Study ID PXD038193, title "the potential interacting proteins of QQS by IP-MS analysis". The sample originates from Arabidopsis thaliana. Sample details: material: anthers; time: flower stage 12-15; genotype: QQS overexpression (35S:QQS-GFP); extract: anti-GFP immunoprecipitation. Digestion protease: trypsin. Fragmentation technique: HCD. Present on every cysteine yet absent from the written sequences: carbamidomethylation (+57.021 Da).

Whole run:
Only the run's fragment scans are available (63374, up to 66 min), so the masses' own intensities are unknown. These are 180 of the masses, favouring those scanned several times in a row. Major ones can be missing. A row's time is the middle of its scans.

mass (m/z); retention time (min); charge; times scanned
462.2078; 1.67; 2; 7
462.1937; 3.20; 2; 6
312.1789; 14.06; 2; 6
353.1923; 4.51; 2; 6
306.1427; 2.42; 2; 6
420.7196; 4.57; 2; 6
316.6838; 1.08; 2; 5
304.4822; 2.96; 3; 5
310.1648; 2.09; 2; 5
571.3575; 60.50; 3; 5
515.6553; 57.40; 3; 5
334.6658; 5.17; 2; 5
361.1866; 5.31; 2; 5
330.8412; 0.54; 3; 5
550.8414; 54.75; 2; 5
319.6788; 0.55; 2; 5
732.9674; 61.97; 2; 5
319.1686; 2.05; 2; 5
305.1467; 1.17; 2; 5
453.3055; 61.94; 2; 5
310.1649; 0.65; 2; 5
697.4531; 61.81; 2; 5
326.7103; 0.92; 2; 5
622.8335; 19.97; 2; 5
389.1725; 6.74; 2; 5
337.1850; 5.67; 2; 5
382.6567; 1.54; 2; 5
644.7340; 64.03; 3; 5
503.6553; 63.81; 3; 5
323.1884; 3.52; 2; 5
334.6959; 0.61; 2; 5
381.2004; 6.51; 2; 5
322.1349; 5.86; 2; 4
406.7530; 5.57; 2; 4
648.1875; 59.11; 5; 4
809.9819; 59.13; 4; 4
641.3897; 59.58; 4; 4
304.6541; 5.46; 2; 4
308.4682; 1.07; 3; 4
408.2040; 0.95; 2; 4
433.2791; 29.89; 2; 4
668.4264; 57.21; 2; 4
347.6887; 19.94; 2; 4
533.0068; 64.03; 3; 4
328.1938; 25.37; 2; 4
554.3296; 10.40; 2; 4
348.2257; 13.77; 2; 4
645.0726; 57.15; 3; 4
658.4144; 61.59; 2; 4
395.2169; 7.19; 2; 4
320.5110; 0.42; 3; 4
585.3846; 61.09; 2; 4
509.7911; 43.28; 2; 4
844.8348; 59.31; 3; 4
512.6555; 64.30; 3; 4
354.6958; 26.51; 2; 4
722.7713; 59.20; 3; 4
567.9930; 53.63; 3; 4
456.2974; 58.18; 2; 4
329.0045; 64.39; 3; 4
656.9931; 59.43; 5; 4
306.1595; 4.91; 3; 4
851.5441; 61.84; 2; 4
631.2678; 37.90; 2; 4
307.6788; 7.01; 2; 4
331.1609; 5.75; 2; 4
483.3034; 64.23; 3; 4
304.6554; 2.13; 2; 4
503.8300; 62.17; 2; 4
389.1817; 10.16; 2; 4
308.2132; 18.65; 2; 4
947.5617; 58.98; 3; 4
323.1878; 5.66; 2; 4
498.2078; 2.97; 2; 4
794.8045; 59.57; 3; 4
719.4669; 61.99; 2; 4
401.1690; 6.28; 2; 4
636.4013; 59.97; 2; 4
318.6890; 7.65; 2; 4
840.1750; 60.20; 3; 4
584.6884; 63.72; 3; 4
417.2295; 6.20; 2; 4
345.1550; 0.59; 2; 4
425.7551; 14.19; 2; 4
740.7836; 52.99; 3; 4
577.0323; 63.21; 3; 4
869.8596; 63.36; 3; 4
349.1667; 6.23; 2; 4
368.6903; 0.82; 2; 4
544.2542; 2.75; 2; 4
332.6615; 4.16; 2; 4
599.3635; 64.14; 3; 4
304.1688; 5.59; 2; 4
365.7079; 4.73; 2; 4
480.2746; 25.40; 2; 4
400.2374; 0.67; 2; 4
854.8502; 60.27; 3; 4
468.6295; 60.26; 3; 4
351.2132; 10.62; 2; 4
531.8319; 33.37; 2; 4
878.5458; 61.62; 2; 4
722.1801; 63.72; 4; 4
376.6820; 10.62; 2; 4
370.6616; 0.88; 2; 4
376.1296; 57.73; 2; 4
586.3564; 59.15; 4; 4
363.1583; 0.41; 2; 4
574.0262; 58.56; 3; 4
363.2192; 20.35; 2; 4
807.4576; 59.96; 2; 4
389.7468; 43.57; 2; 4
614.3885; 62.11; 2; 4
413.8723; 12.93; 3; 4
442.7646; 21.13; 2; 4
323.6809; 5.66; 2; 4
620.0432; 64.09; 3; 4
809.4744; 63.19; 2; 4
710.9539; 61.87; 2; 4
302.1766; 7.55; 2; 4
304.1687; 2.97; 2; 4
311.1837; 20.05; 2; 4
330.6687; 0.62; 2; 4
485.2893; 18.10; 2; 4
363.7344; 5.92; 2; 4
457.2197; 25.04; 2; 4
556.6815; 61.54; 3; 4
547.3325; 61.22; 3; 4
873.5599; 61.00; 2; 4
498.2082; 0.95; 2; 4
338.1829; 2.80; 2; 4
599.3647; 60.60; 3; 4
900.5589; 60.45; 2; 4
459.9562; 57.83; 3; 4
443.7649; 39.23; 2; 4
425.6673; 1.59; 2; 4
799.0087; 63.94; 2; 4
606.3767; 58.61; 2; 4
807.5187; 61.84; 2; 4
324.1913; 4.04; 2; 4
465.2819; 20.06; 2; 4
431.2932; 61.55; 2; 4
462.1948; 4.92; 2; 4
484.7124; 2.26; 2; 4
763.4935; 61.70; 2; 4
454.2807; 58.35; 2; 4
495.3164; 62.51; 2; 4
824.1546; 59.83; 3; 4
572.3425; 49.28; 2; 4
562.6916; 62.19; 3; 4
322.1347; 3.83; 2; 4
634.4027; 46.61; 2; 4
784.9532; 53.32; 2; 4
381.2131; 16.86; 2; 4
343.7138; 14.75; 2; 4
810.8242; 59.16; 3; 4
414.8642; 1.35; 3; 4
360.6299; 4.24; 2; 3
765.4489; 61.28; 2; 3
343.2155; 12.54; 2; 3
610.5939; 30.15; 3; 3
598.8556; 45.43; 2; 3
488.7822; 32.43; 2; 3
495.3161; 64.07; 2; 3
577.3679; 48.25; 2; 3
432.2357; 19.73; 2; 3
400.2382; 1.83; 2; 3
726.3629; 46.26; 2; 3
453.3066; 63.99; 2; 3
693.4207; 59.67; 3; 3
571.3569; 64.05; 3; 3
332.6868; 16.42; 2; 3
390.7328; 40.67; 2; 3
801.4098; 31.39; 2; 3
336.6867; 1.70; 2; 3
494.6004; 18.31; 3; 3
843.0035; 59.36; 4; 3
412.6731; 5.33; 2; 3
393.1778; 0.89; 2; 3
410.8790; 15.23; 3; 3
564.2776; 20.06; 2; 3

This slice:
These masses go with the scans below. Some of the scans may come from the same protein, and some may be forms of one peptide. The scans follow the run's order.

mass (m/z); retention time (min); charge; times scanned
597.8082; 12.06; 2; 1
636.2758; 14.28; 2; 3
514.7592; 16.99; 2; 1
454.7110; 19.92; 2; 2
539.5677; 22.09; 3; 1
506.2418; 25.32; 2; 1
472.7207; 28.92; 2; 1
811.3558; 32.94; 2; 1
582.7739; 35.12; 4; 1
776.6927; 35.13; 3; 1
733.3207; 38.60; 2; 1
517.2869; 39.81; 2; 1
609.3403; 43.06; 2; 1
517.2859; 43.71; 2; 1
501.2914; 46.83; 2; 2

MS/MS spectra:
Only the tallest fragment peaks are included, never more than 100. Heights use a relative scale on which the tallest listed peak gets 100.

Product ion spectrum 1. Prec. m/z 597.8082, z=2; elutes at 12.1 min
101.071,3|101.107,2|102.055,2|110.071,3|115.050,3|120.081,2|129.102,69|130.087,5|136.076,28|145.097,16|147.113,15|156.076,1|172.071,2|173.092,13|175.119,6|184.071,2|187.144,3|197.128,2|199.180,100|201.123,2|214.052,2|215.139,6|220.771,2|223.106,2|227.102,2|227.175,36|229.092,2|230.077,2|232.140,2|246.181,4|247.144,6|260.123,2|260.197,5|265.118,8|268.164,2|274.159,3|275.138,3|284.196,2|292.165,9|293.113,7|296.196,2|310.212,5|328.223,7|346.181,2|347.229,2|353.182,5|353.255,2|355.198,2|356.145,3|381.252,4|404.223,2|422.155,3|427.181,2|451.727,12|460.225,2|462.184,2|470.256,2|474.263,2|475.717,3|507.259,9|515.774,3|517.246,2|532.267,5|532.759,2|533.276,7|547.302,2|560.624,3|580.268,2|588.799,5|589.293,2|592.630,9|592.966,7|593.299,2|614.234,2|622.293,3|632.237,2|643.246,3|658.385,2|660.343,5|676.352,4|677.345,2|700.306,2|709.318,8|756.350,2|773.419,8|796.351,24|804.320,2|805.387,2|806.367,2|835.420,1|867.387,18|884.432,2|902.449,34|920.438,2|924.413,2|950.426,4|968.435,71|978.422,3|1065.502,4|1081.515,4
ID: IITASSDCTVK, probability 99%
Annotation: a2 = 199.180 | y9 = 968.435 | y1-H2O = 129.102 | b2 = 227.175 | y7 = 796.351 | y8 = 867.387 | internal TA-CO = 145.097 | y1 = 147.113 | internal TA = 173.092 | y4 = 507.259 | y6 = 709.318 | b3 = 328.223 | internal IT = 215.139 | y1-NH3 = 130.087 | b3-H2O = 310.212 | parent-H2O(2+) = 588.799 | y9-H2O = 950.426 | y2 = 246.181 | y10 = 1081.515 | b4-H2O = 381.252 | y9-H2O(2+) = 475.717 | internal IT-CO = 187.144 | y3 = 347.229 | internal IT-H2O = 197.128 | parent-NH3(2+) = 589.293 | internal TV = 201.123 | internal TAS = 260.123 | Imm-K = 101.107

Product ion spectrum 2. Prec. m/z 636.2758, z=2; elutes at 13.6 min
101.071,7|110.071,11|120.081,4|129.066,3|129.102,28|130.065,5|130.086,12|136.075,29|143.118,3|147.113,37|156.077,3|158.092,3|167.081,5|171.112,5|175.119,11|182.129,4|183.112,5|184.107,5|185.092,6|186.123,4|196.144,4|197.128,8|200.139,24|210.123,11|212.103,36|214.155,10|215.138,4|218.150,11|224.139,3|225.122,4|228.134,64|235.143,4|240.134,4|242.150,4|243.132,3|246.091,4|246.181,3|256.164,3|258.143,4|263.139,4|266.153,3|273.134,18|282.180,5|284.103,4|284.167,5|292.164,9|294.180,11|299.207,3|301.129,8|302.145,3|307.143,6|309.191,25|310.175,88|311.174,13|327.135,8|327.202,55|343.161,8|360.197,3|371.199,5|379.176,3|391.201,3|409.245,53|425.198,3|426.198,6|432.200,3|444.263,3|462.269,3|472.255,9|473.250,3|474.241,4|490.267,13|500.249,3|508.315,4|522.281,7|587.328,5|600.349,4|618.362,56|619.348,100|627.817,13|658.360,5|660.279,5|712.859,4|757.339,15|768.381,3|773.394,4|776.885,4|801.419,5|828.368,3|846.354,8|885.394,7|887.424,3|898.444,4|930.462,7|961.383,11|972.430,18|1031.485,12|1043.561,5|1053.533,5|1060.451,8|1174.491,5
ID: PNVDWCESHK, probability 99%
Annotation: y1 = 147.113 | b2 = 212.103 | y1-H2O = 129.102 | b3 = 311.174 | y1-NH3 = 130.086 | Imm-H = 110.071 | y7 = 961.383 | y8 = 1060.451 | y6 = 846.354 | b4 = 426.198 | a2 = 184.107 | y3 = 371.199 | y9 = 1174.491 | y5 = 660.279 | y4 = 500.249

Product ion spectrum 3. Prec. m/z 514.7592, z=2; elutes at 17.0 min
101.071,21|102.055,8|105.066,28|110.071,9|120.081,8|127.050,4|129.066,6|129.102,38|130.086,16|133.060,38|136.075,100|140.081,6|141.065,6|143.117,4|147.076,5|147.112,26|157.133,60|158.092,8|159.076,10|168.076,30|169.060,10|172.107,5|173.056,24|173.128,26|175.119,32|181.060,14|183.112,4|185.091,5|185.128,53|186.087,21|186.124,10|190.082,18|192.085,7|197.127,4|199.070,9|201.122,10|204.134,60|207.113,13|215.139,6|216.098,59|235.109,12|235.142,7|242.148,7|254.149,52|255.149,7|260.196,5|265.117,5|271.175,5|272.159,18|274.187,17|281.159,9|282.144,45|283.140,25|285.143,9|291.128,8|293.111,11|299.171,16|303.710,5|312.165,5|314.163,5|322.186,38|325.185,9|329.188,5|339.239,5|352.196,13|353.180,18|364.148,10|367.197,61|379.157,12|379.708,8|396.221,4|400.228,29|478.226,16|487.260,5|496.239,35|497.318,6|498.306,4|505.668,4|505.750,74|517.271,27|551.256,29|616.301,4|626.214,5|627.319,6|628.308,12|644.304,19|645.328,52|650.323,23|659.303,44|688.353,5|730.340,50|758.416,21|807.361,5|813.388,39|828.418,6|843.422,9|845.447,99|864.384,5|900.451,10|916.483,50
ID: QGIAYEYGK, probability 90%
Annotation: Imm-Y = 136.075 | parent-H2O(2+) = 505.750 | y3 = 367.197 | y2 = 204.134 | y6 = 730.340 | b3-NH3 = 282.144 | y5 = 659.303 | y1-H2O = 129.102 | y4 = 496.239 | b2-H2O = 168.076 | y1 = 147.112 | a1 = 101.071 | b2 = 186.087 | b6-H2O = 644.304 | b4-NH3 = 353.180 | b3 = 299.171 | y1-NH3 = 130.086 | y4-H2O = 478.226 | b4-H2O = 352.196 | y8 = 900.451 | y2-H2O = 186.124 | b2-NH3 = 169.060 | internal AYE = 364.148 | y7 = 843.422 | b3-H2O = 281.159 | Imm-E = 102.055 | a2 = 158.092 | internal GIA = 242.148 | a3 = 271.175 | b8-H2O = 864.384 | b7-H2O = 807.361
Likely co-fragmented peptide: IASLQNEVR (2+), giving y1 = 175.119 | b2 = 185.128 | b3 = 272.159 | y2 = 274.187 | y4 = 517.271 | y5 = 645.328 | y6 = 758.416 | y7 = 845.447 | y8 = 916.483

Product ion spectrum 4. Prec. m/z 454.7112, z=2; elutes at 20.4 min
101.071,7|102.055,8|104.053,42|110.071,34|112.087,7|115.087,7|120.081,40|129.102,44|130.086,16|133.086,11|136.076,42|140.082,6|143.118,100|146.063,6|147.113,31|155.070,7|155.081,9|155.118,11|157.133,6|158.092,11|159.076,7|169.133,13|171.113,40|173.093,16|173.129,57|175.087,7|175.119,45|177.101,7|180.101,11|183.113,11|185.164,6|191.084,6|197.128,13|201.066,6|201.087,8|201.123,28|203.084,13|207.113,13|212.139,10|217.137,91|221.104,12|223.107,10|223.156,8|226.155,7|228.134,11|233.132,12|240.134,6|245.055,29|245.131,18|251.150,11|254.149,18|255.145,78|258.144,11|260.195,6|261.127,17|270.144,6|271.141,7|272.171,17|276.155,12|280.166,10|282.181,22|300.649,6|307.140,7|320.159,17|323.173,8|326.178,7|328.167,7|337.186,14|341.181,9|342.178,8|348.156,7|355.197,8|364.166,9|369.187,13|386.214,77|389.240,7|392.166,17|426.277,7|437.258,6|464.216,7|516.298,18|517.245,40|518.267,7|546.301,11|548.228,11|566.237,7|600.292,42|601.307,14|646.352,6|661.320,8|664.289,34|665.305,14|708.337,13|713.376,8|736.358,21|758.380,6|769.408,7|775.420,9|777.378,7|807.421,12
ID: MLM[Oxidation]MPGGR, probability 98%
Annotation: a2 = 217.137 | y4 = 386.214 | y1 = 175.119 | Imm-M = 104.053 | y6-CH4SO = 600.292 | y6 = 664.289 | b2 = 245.131 | b3 = 392.166 | y4-NH3 = 369.187 | y1-NH3 = 158.092 | y7-CH4SO = 713.376 | y7 = 777.378 | Imm-R-NH3 = 112.087 | b3-CH4SO = 328.167

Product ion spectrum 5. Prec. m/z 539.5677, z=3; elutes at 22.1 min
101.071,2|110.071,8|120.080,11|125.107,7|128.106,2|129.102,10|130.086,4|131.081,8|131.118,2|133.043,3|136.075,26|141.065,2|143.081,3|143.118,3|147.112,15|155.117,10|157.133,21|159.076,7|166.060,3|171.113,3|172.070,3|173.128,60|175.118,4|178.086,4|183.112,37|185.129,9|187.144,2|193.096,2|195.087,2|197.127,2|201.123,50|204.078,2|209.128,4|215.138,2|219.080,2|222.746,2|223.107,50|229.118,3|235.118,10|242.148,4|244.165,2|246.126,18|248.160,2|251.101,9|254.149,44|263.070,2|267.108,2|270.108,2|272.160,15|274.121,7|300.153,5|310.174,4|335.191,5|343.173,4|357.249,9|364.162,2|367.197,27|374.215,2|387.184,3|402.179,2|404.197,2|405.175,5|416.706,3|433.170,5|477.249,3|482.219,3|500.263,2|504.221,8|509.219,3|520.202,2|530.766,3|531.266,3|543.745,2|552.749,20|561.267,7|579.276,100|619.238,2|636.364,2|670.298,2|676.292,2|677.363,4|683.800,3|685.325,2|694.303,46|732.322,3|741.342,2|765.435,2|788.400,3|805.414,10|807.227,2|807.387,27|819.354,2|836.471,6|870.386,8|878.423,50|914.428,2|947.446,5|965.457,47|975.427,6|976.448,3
ID: SYFDPHEAYGDSTK, probability 99%
Annotation: a2 = 223.107 | Imm-Y = 136.075 | y10(2+) = 552.749 | y1 = 147.112 | Imm-F = 120.080 | y1-H2O = 129.102 | b2 = 251.101 | Imm-H = 110.071 | y9(2+) = 504.221 | y8 = 870.386 | y3 = 335.191 | y1-NH3 = 130.086 | y12(2+) = 683.800 | y7 = 741.342 | y10-H2O(2+) = 543.745 | y2 = 248.160 | y6 = 670.298
Likely co-fragmented peptide: LSAIDPDGYK (2+), giving b2 = 201.123 | b3 = 272.160 | y2 = 310.174 | y3 = 367.197 | y4 = 482.219 | y5 = 579.276 | y6 = 694.303 | y7 = 807.387 | y8 = 878.423 | y9 = 965.457

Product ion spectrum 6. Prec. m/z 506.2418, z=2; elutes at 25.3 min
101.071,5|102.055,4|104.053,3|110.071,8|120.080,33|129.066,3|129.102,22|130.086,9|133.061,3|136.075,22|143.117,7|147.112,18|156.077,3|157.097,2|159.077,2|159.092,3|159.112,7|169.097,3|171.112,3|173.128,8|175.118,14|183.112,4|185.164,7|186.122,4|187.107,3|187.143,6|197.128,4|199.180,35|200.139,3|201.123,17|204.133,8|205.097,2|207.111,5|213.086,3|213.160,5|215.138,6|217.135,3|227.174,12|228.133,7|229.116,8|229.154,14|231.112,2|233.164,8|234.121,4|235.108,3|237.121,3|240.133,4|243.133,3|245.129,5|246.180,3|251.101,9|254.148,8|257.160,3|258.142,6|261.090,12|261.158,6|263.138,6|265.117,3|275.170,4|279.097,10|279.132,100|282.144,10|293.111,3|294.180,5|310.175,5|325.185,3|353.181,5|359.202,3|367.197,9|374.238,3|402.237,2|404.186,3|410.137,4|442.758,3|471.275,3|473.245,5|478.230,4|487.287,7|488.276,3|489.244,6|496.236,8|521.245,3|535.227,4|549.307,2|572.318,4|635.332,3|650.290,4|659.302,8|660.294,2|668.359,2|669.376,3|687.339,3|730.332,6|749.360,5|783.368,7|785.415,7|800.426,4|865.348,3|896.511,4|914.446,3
Compared with scan 3, this peptide measures about 17.03 Da lighter. The peaks in common include scan 3's y1, y2, y3, y4, y5 and y6. Moved by the same mass: scan 3's b3 to 282.144.
ID: [Gln->pyro-Glu]-QGIAYEYGK, probability 99%
Annotation: y1-H2O = 129.102 | Imm-Y = 136.075 | y1 = 147.112 | b3 = 282.144 | y1-NH3 = 130.086 | y3 = 367.197 | y2 = 204.133 | a3 = 254.148 | y4 = 496.236 | y5 = 659.302 | y6 = 730.332 | b4 = 353.181 | Imm-Q = 101.071 | Imm-E = 102.055 | y4-H2O = 478.230 | y2-H2O = 186.122 | y2-NH3 = 187.107 | a4 = 325.185 | b3-NH3 = 265.117

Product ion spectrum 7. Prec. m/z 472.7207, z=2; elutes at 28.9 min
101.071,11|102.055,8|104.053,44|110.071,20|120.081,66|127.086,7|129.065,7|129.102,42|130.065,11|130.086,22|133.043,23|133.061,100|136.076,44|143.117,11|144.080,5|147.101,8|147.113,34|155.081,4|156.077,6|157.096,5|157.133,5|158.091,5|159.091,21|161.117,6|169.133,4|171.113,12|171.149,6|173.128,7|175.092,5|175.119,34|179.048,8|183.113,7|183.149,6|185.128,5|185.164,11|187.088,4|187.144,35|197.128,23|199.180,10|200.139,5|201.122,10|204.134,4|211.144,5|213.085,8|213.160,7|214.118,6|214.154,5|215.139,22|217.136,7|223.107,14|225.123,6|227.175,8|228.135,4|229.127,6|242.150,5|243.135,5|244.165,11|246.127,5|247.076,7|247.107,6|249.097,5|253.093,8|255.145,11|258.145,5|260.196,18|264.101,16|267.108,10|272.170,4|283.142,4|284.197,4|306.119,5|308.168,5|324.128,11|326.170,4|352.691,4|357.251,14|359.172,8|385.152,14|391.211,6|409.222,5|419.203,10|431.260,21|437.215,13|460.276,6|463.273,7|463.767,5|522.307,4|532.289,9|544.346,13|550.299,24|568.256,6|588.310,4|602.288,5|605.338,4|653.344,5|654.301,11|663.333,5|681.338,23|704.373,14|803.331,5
ID: EHGLLMMN, probability 99%
Annotation: y1 = 133.061 | Imm-M = 104.053 | b5 = 550.299 | b6 = 681.338 | Imm-H = 110.071 | y2 = 264.101 | b4 = 437.215 | b3 = 324.128 | b4-H2O = 419.203 | b2 = 267.108 | b5-H2O = 532.289 | a1 = 102.055 | y2-NH3 = 247.076 | b2-H2O = 249.097 | a4 = 409.222 | a6 = 653.344 | b3-H2O = 306.119 | b6-H2O = 663.333 | internal HGL = 308.168 | internal GLL = 284.197

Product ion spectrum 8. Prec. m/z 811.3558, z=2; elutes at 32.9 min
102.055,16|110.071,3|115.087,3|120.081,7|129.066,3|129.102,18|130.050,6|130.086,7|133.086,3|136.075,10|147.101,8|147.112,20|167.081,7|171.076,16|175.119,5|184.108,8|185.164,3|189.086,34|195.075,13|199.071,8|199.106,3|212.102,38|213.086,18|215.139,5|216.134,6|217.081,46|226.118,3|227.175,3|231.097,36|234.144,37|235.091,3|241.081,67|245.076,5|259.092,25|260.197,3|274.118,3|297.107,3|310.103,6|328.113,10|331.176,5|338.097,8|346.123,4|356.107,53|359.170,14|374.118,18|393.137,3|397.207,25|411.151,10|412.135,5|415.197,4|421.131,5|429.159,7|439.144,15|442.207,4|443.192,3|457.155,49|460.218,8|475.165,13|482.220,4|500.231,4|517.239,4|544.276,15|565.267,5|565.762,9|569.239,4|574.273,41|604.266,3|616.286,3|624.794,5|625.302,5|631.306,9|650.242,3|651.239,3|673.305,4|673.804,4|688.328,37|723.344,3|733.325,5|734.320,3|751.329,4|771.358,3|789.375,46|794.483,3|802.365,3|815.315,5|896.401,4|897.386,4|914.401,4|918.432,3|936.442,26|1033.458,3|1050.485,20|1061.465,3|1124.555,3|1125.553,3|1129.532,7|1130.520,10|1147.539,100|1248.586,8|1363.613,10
ID: EEDTPNFTGSFYSK, probability 99%
Annotation: y10 = 1147.539 | b2-H2O = 241.081 | b3-H2O = 356.107 | b4-H2O = 457.155 | internal DT = 217.081 | y7 = 789.375 | y10(2+) = 574.273 | internal PN = 212.102 | y6 = 688.328 | y2 = 234.144 | a2 = 231.097 | internal DT-CO = 189.086 | y8 = 936.442 | b2 = 259.092 | y3 = 397.207 | y1 = 147.112 | y9 = 1050.485 | b3 = 374.118 | y1-H2O = 129.102 | a1 = 102.055 | y4 = 544.276 | internal PNF = 359.170 | b4 = 475.165 | y10-NH3 = 1130.520 | y12 = 1363.613 | Imm-Y = 136.075 | y5 = 631.306 | y10-NH3(2+) = 565.762 | internal TPNF = 460.218 | internal DT-H2O = 199.071 | internal PN-CO = 184.108 | y11 = 1248.586 | Imm-F = 120.081 | y1-NH3 = 130.086 | y10-H2O = 1129.532 | y2-H2O = 216.134 | b7-H2O = 815.315 | internal ED = 245.076 | y10-H2O(2+) = 565.267 | y11(2+) = 624.794 | y12-H2O(2+) iso1 = 673.804 | a3 = 346.123 | internal PNFTG = 517.239 | y12-H2O(2+) = 673.305 | y9-NH3 = 1033.458 | y11-NH3(2+) = 616.286 | internal TP = 199.106 | y8-H2O = 918.432 | internal PNFTGS = 604.266 | y7-H2O = 771.358

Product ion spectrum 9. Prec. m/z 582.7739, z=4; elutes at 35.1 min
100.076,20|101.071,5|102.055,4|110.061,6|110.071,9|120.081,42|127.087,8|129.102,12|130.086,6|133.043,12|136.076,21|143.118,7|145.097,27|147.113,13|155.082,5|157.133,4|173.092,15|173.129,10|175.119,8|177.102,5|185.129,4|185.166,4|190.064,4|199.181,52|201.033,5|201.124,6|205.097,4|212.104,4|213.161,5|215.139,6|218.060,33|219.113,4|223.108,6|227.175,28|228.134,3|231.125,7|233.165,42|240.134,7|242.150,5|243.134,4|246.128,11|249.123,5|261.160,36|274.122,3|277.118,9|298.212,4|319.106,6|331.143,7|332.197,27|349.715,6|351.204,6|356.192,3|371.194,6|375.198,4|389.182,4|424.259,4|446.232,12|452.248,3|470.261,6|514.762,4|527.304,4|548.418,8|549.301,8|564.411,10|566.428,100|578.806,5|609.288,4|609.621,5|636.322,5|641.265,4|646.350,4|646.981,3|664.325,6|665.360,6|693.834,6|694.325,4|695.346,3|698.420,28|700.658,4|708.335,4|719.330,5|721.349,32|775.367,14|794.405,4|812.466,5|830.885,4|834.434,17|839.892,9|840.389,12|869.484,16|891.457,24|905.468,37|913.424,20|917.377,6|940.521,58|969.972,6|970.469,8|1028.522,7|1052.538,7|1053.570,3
ID: ATGCIFEYDDKHPEGSGIGFK, probability 99%
Annotation: Imm-F = 120.081 | y5(2+) = 261.160 | a2 = 145.097 | y9 = 891.457 | Imm-Y = 136.076 | y16(2+) = 913.424 | b2 = 173.092 | y14(2+) = 775.367 | y1 = 147.113 | y1-H2O = 129.102 | y9(2+) = 446.232 | y15(2+) iso1 = 840.389 | Imm-C(cam) = 133.043 | Imm-H = 110.071 | y15(2+) = 839.892 | y17(2+) iso1 = 970.469 | internal GCI = 331.143 | y10 = 1028.522 | y1-NH3 = 130.086 | internal TGC = 319.106 | y7 = 665.360 | y17(2+) = 969.972 | y13(2+) = 693.834 | y3 = 351.204 | y16(3+) iso1 = 609.621 | b2-H2O = 155.082 | y19(3+) = 719.330 | y12(2+) = 636.322 | y11(2+) = 578.806 | y15-H2O(2+) = 830.885 | Imm-E = 102.055 | y8 = 794.405 | b3-H2O = 212.104 | y10(2+) = 514.762 | y16(3+) = 609.288 | internal GIG = 228.134 | y17(3+) = 646.981

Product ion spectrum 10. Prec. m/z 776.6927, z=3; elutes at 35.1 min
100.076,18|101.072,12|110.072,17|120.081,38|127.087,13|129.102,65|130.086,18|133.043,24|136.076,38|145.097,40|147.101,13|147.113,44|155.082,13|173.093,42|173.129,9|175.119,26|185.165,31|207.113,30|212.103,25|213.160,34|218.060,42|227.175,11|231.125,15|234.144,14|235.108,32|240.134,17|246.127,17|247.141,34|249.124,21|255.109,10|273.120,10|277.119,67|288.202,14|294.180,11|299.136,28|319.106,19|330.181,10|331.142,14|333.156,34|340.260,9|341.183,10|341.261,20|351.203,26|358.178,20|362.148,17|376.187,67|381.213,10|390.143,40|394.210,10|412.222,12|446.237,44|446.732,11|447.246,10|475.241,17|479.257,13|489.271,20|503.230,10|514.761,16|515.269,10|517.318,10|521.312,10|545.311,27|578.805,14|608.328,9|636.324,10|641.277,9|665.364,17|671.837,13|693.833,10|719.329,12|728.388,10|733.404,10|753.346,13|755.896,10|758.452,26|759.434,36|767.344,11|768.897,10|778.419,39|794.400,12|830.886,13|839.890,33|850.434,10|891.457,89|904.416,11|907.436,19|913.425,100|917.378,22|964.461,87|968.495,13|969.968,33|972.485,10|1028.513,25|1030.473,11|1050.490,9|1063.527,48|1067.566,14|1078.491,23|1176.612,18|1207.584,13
The same neutral mass as scan 9, at another charge and at about the same time. Shared peaks include that scan's y10(2+), y11(2+), y12(2+), y13(2+), y15(2+), y16(2+), y17(2+) and y19(3+).
ID: ATGCIFEYDDKHPEGSGIGFK, probability 99%
Annotation: y16(2+) = 913.425 | y9 = 891.457 | y1-H2O = 129.102 | y9(2+) = 446.237 | y1 = 147.113 | b2 = 173.093 | a2 = 145.097 | b4 = 390.143 | Imm-Y = 136.076 | Imm-F = 120.081 | y15(2+) = 839.890 | y17(2+) = 969.968 | y3 = 351.203 | y10 = 1028.513 | b3-H2O = 212.103 | Imm-C(cam) = 133.043 | y19(2+) = 1078.491 | internal TGC = 319.106 | y1-NH3 = 130.086 | a4 = 362.148 | Imm-H = 110.072 | y7 = 665.364 | y10(2+) = 514.761 | internal GCI = 331.142 | y11(2+) = 578.805 | b2-H2O = 155.082 | y15-H2O(2+) = 830.886 | y19(3+) = 719.329 | y8 = 794.400 | y16-H2O(2+) = 904.416 | y2 = 294.180 | y13(2+) = 693.833 | y12(2+) = 636.324 | b5 = 503.230 | y5 = 521.312

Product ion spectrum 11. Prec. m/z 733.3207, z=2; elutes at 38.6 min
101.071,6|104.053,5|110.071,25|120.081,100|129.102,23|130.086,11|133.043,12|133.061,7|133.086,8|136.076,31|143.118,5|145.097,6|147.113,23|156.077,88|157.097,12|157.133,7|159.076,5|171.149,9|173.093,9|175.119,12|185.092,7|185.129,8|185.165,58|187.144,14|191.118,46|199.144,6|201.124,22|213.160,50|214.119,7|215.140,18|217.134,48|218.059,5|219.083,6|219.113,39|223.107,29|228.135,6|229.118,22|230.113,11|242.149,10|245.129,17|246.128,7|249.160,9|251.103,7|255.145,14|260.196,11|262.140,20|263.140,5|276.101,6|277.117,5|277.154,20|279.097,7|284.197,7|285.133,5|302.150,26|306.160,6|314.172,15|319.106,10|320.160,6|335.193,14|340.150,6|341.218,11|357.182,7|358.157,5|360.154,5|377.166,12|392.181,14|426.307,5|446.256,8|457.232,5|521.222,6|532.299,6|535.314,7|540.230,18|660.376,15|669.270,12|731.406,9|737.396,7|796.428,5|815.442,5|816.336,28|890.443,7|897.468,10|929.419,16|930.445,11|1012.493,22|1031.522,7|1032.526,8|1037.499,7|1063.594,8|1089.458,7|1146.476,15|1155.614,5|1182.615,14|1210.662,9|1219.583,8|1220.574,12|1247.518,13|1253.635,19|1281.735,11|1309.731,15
ID: FATGCIFEYDDK, probability 99%
Annotation: Imm-F = 120.081 | a2 = 191.118 | b2 = 219.113 | Imm-Y = 136.076 | y6 = 816.336 | b3-H2O = 302.150 | y1 = 147.113 | y1-H2O = 129.102 | y2 = 262.140 | y4 = 540.230 | y7 = 929.419 | y9 = 1146.476 | y10 = 1247.518 | Imm-C(cam) = 133.043 | y5 = 669.270 | y3 = 377.166 | internal ATG = 230.113 | y1-NH3 = 130.086 | internal TGC = 319.106 | b9 = 1089.458 | b3 = 320.160

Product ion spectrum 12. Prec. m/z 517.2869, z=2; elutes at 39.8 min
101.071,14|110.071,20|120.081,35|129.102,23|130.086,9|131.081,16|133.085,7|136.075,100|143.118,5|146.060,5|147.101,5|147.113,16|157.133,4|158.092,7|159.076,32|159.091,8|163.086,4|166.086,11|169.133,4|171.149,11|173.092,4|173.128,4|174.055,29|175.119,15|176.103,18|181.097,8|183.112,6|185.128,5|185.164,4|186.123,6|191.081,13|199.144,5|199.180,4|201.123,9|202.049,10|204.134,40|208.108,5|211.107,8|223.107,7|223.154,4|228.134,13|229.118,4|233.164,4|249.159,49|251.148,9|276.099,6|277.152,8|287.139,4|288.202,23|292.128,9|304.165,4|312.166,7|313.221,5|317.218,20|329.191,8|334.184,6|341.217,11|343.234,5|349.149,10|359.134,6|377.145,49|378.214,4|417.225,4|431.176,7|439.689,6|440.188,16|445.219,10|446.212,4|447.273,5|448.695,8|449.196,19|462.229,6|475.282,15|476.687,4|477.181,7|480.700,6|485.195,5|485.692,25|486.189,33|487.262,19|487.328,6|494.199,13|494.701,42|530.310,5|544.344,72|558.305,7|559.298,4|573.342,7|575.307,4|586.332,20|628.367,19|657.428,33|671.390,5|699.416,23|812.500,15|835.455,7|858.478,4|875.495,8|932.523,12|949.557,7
ID: TGW[Dioxidation]IGGLLGK, probability 45%; TGW[Dioxidation]LGGLLGK, probability 45%
Annotation under the best match: y6 = 544.344 | b3 = 377.145 | y2 = 204.134 | y7 = 657.428 | b2 = 159.076 | y1-H2O = 129.102 | y3 = 317.218 | y1 = 147.113 | a2 = 131.081 | internal IGG = 228.134 | y9 = 932.523 | internal IGGL = 341.217 | a3 = 349.149 | y1-NH3 = 130.086 | y8 = 875.495 | Imm-W = 159.091 | y5 = 487.328 | b3-H2O = 359.134 | y2-H2O = 186.123 | y8-NH3 = 858.478

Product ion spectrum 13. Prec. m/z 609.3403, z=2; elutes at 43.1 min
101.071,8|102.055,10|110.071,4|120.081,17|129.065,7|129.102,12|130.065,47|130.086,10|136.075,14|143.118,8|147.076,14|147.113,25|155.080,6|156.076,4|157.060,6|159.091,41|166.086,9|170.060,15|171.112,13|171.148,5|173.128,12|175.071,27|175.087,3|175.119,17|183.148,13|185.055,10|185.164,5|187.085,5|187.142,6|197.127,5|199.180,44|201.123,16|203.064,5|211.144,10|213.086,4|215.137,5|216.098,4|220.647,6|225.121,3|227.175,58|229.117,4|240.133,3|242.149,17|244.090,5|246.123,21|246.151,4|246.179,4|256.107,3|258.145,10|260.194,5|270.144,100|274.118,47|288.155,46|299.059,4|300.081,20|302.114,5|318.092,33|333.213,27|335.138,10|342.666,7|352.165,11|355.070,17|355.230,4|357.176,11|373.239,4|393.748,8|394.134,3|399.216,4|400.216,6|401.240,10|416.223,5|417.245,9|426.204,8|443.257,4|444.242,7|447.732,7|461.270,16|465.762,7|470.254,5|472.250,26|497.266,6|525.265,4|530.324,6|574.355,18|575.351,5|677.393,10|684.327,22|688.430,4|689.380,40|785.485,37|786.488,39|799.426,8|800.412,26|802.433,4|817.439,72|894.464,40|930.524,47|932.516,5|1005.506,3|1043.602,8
ID: SSLLQDIQSVK, probability 99%
Annotation: b3-H2O = 270.144 | y7 = 817.439 | y8 = 930.524 | b3 = 288.155 | y6 = 689.380 | b2 = 175.071 | y3 = 333.213 | y7-NH3 = 800.412 | y1 = 147.113 | y5 = 574.355 | y4 = 461.270 | a2 = 147.076 | y1-H2O = 129.102 | internal LQD = 357.176 | y1-NH3 = 130.086 | b4 = 401.240 | y9 = 1043.602 | Imm-Q = 101.071 | y7-H2O = 799.426 | y8(2+) = 465.762 | y4-NH3 = 444.242 | y7-H2O(2+) = 400.216 | b2-H2O = 157.060 | y2 = 246.179 | internal LLQ = 355.230 | y4-H2O = 443.257

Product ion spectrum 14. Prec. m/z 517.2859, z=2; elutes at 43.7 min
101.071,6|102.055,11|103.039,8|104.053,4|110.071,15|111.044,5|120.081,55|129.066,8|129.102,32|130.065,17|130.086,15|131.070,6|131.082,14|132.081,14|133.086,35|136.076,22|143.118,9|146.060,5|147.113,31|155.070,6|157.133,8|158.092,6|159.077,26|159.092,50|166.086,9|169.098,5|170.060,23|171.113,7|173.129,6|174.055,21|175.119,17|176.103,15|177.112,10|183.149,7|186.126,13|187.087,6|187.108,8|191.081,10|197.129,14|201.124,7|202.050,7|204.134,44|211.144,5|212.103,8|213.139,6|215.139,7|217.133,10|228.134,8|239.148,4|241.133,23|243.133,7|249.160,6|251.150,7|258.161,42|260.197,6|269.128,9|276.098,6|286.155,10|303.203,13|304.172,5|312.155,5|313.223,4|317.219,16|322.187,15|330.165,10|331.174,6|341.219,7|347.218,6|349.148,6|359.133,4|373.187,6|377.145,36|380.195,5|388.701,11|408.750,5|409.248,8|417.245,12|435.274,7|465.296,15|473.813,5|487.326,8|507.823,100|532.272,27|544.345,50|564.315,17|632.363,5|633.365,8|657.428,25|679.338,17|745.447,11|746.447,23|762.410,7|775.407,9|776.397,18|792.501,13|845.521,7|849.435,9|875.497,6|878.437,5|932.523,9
ID: TGW[Dioxidation]IGGLLGK, probability 45%; TGW[Dioxidation]LGGLLGK, probability 45%
Annotation under the best match: y6 = 544.345 | Imm-W = 159.092 | y2 = 204.134 | b3 = 377.145 | y1-H2O = 129.102 | y1 = 147.113 | b2 = 159.077 | y7 = 657.428 | y3 = 317.219 | y1-NH3 = 130.086 | a2 = 131.082 | y2-H2O = 186.126 | y9 = 932.523 | y2-NH3 = 187.108 | internal IGG = 228.134 | y5 = 487.326 | internal IGGL = 341.219 | a3 = 349.148 | y8 = 875.497 | b3-H2O = 359.133

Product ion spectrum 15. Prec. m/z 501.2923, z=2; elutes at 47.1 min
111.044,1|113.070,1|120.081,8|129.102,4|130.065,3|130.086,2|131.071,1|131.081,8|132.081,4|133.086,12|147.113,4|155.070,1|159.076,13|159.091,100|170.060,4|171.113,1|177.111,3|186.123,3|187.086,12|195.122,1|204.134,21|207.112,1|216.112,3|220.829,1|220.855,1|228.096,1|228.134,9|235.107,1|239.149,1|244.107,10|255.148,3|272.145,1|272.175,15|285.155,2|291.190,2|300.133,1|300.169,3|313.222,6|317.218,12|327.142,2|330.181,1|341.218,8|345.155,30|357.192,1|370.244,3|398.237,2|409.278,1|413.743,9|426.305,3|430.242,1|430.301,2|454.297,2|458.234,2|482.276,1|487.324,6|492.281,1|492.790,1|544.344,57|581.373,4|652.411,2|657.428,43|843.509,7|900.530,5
ID: TGWIGGLLGK, probability 50%; TGWLGGLLGK, probability 50%
Annotation under the best match: Imm-W = 159.091 | y6 = 544.344 | y7 = 657.428 | b3 = 345.155 | y2 = 204.134 | internal WI-CO = 272.175 | b2 = 159.076 | y3 = 317.218 | internal GW = 244.107 | internal IGG = 228.134 | y8-NH3(2+) = 413.743 | internal IGGL = 341.218 | a2 = 131.081 | y8 = 843.509 | y5 = 487.324 | y9 = 900.530 | y1-H2O = 129.102 | y1 = 147.113 | y2-H2O = 186.123 | internal GW-CO = 216.112 | internal WI = 300.169 | b3-H2O = 327.142 | y4 = 430.301 | y1-NH3 = 130.086 | b4 = 458.234 | a4 = 430.242 | parent-H2O(2+) = 492.281 | internal IG = 171.113 | internal GWI = 357.192

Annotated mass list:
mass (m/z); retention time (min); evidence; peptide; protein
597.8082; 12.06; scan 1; IITASSDCTVK; SMU1
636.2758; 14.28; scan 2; PNVDWCESHK; RHM1 (or a close relative)
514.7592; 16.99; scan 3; QGIAYEYGK; RHM1
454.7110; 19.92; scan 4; MLM[Oxidation]MPGGR; RHM1 (or a close relative)
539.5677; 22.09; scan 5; SYFDPHEAYGDSTK; SMU1
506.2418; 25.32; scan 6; [Gln->pyro-Glu]-QGIAYEYGK; RHM1
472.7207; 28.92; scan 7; EHGLLMMN; RHM1
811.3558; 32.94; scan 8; EEDTPNFTGSFYSK; RHM1 (or a close relative)
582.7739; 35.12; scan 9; ATGCIFEYDDKHPEGSGIGFK; RHM1
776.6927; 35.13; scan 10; ATGCIFEYDDKHPEGSGIGFK; RHM1
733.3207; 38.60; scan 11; FATGCIFEYDDK; RHM1
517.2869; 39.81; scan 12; TGW[Dioxidation]IGGLLGK (I or L uncertain); RHM1 (or a close relative)
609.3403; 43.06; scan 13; SSLLQDIQSVK; RHM1
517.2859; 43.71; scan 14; TGW[Dioxidation]IGGLLGK (I or L uncertain); RHM1 (or a close relative)
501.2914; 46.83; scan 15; TGWIGGLLGK (I or L uncertain); RHM1 (or a close relative)

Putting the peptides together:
- Scans 1 and 5: 2 peptides of Suppressor of mec-8 and unc-52 protein homolog 1 (SMU1, Q8W117). These scans cover residues 124-137 and 362-372 of its 511 residues.
- Scans 2, 3, 4, 6, 7, 8, 9, 10, 11, 12, 13, 14 and 15: 9 peptides of Trifunctional UDP-glucose 4,6-dehydratase/UDP-4-keto-6-deoxy-D-glucose 3,5-epimerase/UDP-4-keto-L-rhamnose-reductase RHM1 (RHM1, Q9SYM5). These scans cover residues 339-346, 393-402, 407-415, 422-432, 446-455 and 475-518 of its 669 residues. 4 of the peptides could also come from a close relative.